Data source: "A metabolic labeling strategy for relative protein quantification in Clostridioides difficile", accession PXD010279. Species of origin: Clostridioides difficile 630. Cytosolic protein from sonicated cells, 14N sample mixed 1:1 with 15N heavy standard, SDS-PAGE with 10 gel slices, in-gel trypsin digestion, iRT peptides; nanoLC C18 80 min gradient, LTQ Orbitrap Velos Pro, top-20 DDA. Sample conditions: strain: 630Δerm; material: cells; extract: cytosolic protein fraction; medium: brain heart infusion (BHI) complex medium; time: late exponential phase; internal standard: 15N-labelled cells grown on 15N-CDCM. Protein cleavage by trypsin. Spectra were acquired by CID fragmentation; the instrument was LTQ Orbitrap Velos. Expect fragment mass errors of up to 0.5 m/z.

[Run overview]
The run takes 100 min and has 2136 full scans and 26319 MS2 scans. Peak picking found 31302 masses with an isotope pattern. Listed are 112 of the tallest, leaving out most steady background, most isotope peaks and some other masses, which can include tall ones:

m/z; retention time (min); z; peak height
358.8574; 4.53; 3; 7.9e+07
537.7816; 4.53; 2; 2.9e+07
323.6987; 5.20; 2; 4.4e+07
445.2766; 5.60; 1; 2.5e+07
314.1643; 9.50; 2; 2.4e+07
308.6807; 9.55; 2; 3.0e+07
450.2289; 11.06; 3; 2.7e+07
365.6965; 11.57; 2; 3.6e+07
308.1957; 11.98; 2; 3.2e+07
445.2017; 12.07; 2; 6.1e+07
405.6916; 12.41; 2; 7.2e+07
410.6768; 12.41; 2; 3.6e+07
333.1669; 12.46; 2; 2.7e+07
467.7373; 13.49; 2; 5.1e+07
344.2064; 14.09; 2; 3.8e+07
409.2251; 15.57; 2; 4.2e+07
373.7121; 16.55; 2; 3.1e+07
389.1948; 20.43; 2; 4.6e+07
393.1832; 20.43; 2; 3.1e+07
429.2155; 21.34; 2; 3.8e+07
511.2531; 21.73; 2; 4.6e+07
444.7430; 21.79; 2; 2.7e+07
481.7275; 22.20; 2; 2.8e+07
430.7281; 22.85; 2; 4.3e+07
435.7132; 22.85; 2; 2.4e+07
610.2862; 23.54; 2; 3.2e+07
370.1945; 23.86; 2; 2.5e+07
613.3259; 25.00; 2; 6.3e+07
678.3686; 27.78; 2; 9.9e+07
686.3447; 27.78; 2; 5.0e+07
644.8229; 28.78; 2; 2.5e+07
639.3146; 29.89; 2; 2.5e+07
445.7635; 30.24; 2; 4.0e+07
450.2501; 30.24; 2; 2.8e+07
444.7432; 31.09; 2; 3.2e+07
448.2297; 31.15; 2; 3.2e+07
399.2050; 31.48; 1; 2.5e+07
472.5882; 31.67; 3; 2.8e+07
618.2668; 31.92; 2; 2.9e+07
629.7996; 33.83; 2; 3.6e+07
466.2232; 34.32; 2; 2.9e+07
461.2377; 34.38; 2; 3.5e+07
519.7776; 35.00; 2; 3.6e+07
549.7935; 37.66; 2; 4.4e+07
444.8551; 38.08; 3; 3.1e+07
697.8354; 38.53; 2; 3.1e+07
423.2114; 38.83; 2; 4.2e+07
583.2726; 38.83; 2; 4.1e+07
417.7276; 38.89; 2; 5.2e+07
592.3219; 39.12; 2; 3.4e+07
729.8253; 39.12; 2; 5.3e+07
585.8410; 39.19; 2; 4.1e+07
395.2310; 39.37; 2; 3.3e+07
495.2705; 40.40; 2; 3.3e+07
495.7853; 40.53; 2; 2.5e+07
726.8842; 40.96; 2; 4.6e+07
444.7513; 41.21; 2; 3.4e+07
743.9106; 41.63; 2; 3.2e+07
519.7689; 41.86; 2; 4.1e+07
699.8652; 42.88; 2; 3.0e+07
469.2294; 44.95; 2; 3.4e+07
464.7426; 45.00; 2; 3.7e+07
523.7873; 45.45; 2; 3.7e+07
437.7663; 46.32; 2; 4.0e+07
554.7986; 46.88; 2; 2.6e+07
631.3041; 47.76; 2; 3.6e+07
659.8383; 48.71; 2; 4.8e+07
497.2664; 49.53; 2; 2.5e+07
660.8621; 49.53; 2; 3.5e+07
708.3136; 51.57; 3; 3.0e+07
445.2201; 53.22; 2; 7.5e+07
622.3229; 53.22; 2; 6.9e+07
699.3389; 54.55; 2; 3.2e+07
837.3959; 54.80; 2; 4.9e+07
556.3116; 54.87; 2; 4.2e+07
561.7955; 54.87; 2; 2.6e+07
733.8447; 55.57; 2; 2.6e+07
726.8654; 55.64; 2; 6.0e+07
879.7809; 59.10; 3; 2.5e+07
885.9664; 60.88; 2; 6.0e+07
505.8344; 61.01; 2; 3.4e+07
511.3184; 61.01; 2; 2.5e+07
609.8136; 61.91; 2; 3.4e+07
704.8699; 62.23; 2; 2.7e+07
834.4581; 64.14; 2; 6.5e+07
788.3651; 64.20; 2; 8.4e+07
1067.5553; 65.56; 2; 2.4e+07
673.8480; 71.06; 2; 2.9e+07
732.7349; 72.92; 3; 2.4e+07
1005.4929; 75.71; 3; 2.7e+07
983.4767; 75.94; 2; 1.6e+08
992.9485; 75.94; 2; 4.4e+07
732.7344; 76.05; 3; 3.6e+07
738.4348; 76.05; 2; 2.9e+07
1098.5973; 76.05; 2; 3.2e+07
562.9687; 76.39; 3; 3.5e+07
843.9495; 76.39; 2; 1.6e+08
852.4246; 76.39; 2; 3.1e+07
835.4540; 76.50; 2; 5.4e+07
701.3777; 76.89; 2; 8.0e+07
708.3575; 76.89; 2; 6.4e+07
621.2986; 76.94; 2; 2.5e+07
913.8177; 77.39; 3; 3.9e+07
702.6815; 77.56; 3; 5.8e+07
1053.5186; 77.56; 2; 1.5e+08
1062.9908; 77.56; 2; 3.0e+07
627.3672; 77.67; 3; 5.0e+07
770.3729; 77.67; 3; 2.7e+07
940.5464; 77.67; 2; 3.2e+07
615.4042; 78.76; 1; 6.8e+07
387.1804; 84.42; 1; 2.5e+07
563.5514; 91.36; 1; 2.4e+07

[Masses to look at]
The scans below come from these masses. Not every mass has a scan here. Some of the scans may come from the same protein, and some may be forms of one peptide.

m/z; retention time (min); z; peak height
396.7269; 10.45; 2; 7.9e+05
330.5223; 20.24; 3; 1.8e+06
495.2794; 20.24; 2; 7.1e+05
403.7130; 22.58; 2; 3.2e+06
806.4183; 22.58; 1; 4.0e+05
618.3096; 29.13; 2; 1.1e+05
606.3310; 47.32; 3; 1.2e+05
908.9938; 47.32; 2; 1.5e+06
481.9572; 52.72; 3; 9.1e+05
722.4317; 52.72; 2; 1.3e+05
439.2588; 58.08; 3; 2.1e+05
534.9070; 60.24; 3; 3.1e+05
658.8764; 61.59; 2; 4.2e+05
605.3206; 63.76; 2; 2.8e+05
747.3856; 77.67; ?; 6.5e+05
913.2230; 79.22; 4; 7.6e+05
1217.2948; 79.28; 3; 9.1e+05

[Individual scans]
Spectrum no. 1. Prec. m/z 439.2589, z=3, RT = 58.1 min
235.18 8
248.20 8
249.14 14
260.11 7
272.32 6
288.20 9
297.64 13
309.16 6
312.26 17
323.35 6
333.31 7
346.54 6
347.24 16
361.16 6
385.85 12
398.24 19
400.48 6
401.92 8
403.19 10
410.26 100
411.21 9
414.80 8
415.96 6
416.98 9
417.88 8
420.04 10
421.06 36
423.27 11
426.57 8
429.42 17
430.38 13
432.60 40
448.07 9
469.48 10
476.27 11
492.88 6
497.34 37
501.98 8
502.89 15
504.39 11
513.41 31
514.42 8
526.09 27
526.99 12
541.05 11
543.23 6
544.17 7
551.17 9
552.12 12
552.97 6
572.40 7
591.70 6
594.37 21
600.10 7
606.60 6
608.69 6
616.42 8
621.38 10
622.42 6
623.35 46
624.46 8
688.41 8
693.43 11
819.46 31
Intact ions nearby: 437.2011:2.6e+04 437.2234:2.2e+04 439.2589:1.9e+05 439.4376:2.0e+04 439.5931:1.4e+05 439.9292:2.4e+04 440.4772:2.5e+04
First choice: LVNAVPVFIDTK (99%)
Explained peaks:
- y7++, 410.26
- y5, 623.35
- b5, 497.34
- b8++, 421.06
- y7, 819.46
- b6, 594.37
- b4, 398.24
- y5++, 312.26
- b7++, 347.24
- b6++, 297.64
- b7, 693.43
- y4, 476.27
- y2, 248.20
- y5 13C, 624.46
- b3-H2O, 309.16

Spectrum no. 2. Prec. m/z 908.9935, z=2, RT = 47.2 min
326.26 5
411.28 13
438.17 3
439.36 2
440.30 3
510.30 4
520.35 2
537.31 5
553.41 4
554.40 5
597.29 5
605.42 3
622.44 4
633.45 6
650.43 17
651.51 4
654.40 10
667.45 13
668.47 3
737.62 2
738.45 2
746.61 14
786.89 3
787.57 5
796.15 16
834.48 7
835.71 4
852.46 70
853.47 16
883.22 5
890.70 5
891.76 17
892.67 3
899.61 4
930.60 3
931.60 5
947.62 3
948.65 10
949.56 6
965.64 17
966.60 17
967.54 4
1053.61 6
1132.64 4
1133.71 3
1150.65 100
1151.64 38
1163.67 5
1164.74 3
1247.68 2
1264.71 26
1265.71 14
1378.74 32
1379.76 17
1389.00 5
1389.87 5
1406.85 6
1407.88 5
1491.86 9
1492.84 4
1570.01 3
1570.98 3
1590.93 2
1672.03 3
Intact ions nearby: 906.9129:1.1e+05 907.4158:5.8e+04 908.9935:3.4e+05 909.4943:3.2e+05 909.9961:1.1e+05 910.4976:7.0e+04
First choice: ILVINNPSNPTGSVYTK (99%)
Explained peaks:
- y11, 1150.65
- y8, 852.46
- y11 13C, 1151.64
- y13, 1378.74
- y12, 1264.71
- y9, 966.60
- b6-NH3, 650.43
- y13 13C, 1379.76
- b9, 965.64
- y15++, 796.15
- y8 13C, 853.47
- y12 13C, 1265.71
- b7-H2O or y14++, 746.61
- b6, 667.45
- y3, 411.28
- b9-NH3, 948.65
- y6, 654.40
- y14, 1491.86
- y10, 1053.61
- b14, 1406.85
- b3, 326.26
- b14-NH3, 1389.87
- b14 13C, 1407.88
- y5, 597.29
- b11, 1163.67
- b5, 553.41
- y11-H2O, 1132.64
- y14 13C, 1492.84
- y4, 510.30
- b6-NH3 13C, 651.51
- y9 13C, 967.54
- b6 13C, 668.47
- b15, 1570.01
- b11 13C, 1164.74
- b15 13C, 1570.98
- b9-H2O, 947.62
- b4, 439.36
- y12-NH3, 1247.68
- y15, 1590.93

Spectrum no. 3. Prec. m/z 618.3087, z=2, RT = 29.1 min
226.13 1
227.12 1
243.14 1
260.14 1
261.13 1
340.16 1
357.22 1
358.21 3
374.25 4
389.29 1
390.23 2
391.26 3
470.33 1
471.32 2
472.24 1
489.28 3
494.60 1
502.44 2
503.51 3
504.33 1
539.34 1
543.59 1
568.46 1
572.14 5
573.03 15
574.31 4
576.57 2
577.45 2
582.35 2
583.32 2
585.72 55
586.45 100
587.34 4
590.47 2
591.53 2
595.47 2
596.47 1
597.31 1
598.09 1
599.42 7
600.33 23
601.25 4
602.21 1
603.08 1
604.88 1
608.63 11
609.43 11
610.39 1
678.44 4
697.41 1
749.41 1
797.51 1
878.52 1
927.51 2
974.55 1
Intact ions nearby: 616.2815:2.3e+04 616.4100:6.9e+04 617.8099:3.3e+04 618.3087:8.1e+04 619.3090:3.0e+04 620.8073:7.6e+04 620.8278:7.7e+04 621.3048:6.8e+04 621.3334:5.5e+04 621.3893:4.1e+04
First choice: unassigned

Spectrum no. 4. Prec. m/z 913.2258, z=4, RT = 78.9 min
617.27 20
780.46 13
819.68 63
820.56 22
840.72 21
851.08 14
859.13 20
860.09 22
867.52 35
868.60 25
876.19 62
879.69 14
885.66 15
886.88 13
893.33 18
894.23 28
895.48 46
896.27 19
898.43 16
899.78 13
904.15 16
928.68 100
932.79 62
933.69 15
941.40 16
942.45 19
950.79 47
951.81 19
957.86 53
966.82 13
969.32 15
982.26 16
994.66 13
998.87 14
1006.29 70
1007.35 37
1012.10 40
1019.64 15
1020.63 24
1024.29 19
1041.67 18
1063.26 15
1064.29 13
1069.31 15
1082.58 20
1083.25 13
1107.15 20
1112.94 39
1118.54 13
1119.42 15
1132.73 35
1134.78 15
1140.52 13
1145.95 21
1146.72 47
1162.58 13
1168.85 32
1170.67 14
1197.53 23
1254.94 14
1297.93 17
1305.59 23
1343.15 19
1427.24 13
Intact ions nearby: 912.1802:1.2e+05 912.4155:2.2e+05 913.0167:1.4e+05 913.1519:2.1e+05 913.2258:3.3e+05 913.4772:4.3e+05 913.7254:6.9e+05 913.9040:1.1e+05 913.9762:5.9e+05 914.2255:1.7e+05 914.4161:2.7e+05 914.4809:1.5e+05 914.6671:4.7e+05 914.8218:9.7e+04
First choice: NSITNTLLALTDEGDEVLLPKPYWVSYPEMIK (99%)
Explained peaks:
- b9, 928.68
- y13++, 819.68
- y14++, 876.19
- y15++, 932.79
- b18++, 950.79
- y29+++, 1112.94
- y7, 867.52
- y19++, 1132.73
- b17++, 894.23
- y5, 617.27
- b10, 1041.67
- y16++, 982.26
- y21++, 1254.94
- y6, 780.46

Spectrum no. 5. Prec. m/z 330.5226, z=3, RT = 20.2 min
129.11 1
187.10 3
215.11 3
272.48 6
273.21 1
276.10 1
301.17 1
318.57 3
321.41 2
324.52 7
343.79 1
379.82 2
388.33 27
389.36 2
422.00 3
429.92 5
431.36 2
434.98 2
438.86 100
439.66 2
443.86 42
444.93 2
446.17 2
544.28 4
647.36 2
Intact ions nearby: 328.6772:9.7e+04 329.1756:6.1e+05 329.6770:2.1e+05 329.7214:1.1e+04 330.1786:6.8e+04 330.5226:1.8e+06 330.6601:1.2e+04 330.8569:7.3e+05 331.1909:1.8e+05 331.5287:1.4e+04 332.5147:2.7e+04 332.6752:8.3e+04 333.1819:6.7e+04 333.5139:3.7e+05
First choice: LTKEELEK (99%)
Explained peaks:
- y7++, 438.86
- y6++, 388.33
- y7-H2O++, 429.92
- a2, 187.10
- b2, 215.11
- y5, 647.36

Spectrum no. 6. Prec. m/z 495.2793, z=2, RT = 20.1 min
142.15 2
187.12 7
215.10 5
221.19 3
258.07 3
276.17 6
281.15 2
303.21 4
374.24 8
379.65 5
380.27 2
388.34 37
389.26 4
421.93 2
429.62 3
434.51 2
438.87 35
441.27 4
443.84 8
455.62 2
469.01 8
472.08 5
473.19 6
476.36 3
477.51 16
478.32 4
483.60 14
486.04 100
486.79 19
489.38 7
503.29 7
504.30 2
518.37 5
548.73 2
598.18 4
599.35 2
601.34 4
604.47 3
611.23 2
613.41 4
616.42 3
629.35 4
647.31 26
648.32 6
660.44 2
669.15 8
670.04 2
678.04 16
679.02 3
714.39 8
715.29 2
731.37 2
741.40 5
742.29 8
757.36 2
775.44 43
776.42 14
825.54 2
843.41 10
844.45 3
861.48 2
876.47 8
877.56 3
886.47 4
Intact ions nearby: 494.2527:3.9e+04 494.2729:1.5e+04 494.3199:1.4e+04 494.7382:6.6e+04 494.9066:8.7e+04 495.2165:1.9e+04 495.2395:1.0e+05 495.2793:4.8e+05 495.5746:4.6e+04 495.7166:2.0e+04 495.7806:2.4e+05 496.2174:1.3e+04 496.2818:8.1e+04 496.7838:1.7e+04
The same neutral mass as scan 5, in a different charge state and at about the same time. Shared peaks include scan 5's b2, y5, y6++ and y7++.
First choice: LTKEELEK (99%)
Explained peaks:
- precursor-H2O++, 486.04
- y6, 775.44
- y6++, 388.34
- y7++, 438.87
- y5, 647.31
- y6 13C, 776.42
- b7, 843.41
- y7, 876.47
- b6, 714.39
- a2, 187.12
- y5 13C, 648.32
- y2, 276.17
- b2, 215.10
- y4, 518.37
- y3, 389.26
- b5, 601.34
- y5-H2O, 629.35
- b7 13C, 844.45
- y7 13C, 877.56
- b6 13C, 715.29
- y6-H2O, 757.36

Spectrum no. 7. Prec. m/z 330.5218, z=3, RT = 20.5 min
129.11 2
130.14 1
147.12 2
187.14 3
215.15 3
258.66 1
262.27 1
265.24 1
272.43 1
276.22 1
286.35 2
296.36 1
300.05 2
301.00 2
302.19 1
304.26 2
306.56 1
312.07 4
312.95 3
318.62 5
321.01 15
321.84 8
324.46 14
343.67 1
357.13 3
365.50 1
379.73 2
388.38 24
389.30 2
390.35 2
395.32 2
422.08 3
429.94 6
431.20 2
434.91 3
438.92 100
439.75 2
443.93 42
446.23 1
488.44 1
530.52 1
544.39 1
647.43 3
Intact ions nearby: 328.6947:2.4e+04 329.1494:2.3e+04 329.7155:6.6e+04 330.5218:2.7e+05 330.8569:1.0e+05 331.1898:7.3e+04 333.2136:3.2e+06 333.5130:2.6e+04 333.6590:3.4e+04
Same neutral mass as scan 6, at another charge and at about the same time. The peaks in common include that scan's b2, y5, y6++ and y7++.
First choice: LTKEELEK (99%)
Explained peaks:
- y7++, 438.92
- y6++, 388.38
- y5++, 324.46
- y7-H2O++, 429.94
- b2, 215.15
- a2, 187.14
- y5, 647.43
- y1-H2O, 129.11

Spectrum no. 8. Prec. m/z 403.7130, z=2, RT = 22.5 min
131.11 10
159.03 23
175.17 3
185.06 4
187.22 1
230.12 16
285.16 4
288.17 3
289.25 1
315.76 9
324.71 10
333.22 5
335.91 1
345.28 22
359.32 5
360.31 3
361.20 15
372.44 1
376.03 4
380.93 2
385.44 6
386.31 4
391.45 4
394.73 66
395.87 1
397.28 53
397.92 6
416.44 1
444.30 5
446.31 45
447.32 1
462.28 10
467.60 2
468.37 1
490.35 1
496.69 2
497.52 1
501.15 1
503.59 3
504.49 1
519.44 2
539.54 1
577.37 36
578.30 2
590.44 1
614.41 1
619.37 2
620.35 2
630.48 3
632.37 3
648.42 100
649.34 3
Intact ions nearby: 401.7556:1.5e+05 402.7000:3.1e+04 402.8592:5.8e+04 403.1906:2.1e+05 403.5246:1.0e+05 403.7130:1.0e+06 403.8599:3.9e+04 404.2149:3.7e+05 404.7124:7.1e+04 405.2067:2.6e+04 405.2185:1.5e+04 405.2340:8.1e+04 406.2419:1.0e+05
First choice: SAAMTGLR (99%)
Explained peaks:
- y6, 648.42
- precursor-H2O++, 394.73
- y4, 446.31
- y5, 577.37
- b2, 159.03
- y3, 345.28
- b3, 230.12
- b4, 361.20
- a2, 131.11
- b5, 462.28
- y6++, 324.71
- y6-H2O++, 315.76
- a4, 333.22
- b5-H2O, 444.30
- y1, 175.17
- y6-H2O, 630.48
- y2, 288.17
- y6 13C, 649.34
- b7, 632.37
- y5 13C, 578.30
- y4 13C, 447.32

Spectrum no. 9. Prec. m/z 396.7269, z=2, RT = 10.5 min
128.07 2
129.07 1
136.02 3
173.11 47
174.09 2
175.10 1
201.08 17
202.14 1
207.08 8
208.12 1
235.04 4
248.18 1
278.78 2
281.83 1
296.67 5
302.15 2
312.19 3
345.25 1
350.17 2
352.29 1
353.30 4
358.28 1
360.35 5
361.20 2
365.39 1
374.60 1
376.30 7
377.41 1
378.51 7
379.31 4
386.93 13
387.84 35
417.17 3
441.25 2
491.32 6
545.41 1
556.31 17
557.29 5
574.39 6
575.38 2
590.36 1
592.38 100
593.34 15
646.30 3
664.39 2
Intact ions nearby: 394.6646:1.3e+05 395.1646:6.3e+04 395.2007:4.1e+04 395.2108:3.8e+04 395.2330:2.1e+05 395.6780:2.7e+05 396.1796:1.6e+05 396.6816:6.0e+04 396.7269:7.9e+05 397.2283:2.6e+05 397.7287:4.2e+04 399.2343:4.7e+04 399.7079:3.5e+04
First choice: SITDKTK (99%)
Explained peaks:
- y5, 592.38
- a2, 173.11
- precursor-H2O++, 387.84
- b2, 201.08
- y5 13C, 593.34
- y3, 376.30
- y4, 491.32
- y5-H2O, 574.39
- y5++, 296.67
- y6++, 353.30
- b4, 417.17
- b6, 646.30
- b3, 302.15
- y3 13C, 377.41

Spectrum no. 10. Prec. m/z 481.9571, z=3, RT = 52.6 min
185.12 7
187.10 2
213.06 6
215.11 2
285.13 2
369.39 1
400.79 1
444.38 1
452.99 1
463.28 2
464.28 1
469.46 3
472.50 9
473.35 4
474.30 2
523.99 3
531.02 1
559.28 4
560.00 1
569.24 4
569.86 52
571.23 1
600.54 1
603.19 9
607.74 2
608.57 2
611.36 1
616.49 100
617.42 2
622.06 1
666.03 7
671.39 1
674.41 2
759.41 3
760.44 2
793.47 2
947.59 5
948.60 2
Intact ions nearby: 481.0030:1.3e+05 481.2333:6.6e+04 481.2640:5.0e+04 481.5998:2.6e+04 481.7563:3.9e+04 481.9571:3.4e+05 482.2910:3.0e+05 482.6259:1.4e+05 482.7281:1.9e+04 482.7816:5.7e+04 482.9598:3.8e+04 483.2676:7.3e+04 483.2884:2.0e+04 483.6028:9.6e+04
First choice: LVNAVPVFIDTKK (90%)
Explained peaks:
- y11++, 616.49
- y12++, 666.03
- a2, 185.12
- b2, 213.06
- y8, 947.59
- y10++, 559.28
- y9++, 523.99
- y8 13C, 948.60

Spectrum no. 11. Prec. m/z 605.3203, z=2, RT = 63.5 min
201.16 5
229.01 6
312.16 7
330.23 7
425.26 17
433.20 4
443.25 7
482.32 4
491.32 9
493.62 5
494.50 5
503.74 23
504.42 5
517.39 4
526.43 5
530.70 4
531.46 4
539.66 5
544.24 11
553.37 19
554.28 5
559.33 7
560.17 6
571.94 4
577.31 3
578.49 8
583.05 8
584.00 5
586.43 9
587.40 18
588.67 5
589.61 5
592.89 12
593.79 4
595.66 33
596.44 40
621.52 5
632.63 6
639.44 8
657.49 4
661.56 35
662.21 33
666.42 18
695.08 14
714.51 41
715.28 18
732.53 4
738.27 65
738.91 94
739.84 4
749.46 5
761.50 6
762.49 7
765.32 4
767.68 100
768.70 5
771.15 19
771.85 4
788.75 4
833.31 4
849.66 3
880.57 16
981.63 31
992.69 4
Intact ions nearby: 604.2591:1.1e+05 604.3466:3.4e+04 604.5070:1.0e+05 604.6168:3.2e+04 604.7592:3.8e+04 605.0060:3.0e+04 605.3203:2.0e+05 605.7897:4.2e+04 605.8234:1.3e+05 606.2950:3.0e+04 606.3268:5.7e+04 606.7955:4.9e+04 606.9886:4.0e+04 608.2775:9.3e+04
First choice: DITITIN(+0.98)GFSK (85%); alternatively other (15%)
Explained peaks:
- y7, 767.68
- precursor-H2O++, 596.44
- y9, 981.63
- y5, 553.37
- y6, 666.42
- b4-H2O, 425.26
- y8, 880.57
- b5, 544.24
- y9++, 491.32
- b6-H2O, 639.44
- b4, 443.25
- b3-H2O, 312.16
- b3, 330.23
- b5-H2O, 526.43
- a2, 201.16
- y7-H2O, 749.46
- y5 13C, 554.28
- y7 13C, 768.70
- b6, 657.49

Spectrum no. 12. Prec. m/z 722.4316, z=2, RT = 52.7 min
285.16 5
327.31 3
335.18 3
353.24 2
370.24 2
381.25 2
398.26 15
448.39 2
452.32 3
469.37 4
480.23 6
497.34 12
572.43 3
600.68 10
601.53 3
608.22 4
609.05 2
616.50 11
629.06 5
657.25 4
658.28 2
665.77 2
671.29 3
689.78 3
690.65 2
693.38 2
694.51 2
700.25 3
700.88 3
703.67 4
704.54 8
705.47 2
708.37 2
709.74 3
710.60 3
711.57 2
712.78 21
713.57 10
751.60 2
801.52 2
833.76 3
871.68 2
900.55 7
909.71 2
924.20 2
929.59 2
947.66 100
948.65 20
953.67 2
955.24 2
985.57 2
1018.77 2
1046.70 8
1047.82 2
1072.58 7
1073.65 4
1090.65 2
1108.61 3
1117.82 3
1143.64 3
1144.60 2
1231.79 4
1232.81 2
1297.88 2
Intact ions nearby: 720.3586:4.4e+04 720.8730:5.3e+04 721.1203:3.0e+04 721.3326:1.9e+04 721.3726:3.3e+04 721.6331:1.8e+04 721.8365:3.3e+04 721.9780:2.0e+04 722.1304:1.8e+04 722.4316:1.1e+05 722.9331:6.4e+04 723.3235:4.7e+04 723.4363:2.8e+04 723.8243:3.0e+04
Relative to scan 1, this peptide measures about 128.09 Da heavier. The peaks in common include that scan's b4 and b5. Moved by the same mass: that scan's y7 to 947.66 (y8 here).
First choice: LVNAVPVFIDTKK (99%)
Explained peaks:
- y8, 947.66
- y8 13C, 948.65
- b4, 398.26
- b5, 497.34
- y11++, 616.50
- y9, 1046.70
- a5, 469.37
- y11, 1231.79
- y10, 1117.82
- b3, 327.31
- y8-H2O, 929.59
- b4-NH3, 381.25
- y11 13C, 1232.81
- y9 13C, 1047.82
- b9, 953.67
- b12, 1297.88

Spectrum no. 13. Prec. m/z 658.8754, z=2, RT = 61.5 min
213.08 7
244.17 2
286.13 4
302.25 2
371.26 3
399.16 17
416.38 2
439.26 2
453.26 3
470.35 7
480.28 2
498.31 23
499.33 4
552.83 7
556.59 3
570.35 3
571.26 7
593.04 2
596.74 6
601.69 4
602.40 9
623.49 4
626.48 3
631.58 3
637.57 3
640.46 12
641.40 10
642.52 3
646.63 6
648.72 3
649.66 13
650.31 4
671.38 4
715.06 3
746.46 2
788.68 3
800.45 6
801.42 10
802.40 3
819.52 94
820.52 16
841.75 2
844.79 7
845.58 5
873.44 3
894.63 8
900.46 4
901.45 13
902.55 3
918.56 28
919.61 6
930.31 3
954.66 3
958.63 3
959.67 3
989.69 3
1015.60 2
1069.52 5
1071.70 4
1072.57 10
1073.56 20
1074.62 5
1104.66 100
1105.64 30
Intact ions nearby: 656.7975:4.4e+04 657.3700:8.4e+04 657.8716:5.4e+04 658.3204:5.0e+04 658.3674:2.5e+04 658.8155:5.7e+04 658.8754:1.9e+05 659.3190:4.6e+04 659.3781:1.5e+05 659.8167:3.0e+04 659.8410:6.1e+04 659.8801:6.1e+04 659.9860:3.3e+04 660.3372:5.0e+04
First choice: LVN(+0.98)AVPVFIDTK (99%)
Explained peaks:
- y10, 1104.66
- y7, 819.52
- y10 13C, 1105.64
- y8, 918.56
- b5, 498.31
- b4, 399.16
- y7 13C, 820.52
- precursor-H2O++, 649.66
- y8-NH3, 901.45
- y7-H2O, 801.42
- y11++, 602.40
- y10++, 552.83
- a5, 470.35
- y8 13C, 919.61
- b10, 1069.52
- y8-H2O, 900.46
- b5 13C, 499.33
- y5, 623.49
- a4, 371.26
- y8-NH3 13C, 902.55
- b9, 954.66
- y9, 989.69
- b5-H2O, 480.28

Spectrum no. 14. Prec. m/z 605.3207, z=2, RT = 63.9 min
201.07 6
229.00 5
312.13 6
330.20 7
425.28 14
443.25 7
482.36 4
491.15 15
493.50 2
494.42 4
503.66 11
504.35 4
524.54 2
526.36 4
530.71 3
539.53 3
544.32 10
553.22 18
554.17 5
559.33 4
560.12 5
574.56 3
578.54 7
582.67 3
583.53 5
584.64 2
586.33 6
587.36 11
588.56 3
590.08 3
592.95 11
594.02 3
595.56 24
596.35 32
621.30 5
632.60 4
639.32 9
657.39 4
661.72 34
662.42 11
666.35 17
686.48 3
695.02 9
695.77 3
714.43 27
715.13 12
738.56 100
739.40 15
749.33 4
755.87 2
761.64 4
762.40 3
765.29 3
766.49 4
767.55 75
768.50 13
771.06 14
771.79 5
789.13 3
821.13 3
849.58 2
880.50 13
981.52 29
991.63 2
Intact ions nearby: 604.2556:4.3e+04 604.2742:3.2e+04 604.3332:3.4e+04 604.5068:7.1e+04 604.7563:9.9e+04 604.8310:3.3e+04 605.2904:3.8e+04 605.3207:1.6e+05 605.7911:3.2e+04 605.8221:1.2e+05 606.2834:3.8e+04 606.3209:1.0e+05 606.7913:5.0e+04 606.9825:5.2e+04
Same precursor as scan 11 and at about the same time. Recurring here: that scan's b5, b6, y5, y6, y7, y8, y9 and y9++.
First choice: DITITIN(+0.98)GFSK (90%)
Explained peaks:
- y7, 767.55
- precursor-H2O++, 596.35
- y9, 981.52
- y5, 553.22
- y6, 666.35
- y9++, 491.15
- b4-H2O, 425.28
- y7 13C, 768.50
- y8, 880.50
- b5, 544.32
- b6-H2O, 639.32
- b3, 330.20
- b4, 443.25
- b3-H2O, 312.13
- a2, 201.07
- y5 13C, 554.17
- b6, 657.39
- b5-H2O, 526.36
- y7-H2O, 749.33

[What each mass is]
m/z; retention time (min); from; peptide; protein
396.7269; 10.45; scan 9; SITDKTK; aspC
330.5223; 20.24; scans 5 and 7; LTKEELEK; aspC
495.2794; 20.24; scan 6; LTKEELEK; aspC
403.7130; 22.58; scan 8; SAAMTGLR; aspC
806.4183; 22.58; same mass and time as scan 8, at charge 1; SAAMTGLR; aspC
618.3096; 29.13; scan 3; unlabelled; -
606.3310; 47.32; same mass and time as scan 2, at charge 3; ILVINNPSNPTGSVYTK; aspC
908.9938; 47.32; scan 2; ILVINNPSNPTGSVYTK; aspC
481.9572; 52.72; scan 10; LVNAVPVFIDTKK; aspC
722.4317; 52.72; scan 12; LVNAVPVFIDTKK; aspC
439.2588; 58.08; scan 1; LVNAVPVFIDTK; aspC
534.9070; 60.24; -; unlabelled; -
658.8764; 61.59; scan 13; LVN(+0.98)AVPVFIDTK; aspC
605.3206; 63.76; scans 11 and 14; DITITIN(+0.98)GFSK; aspC
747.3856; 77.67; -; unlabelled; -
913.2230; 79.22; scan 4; NSITNTLLALTDEGDEVLLPKPYWVSYPEMIK; aspC
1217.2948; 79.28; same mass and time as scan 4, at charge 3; NSITNTLLALTDEGDEVLLPKPYWVSYPEMIK; aspC

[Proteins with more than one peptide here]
- Scans 1, 2, 4, 5, 6, 7, 8, 9, 10, 11, 12, 13 and 14: 8 peptides of Aminotransferase (aspC, Q18CJ7). These scans cover residues 100-144, 150-181 and 225-243 of its 394 residues.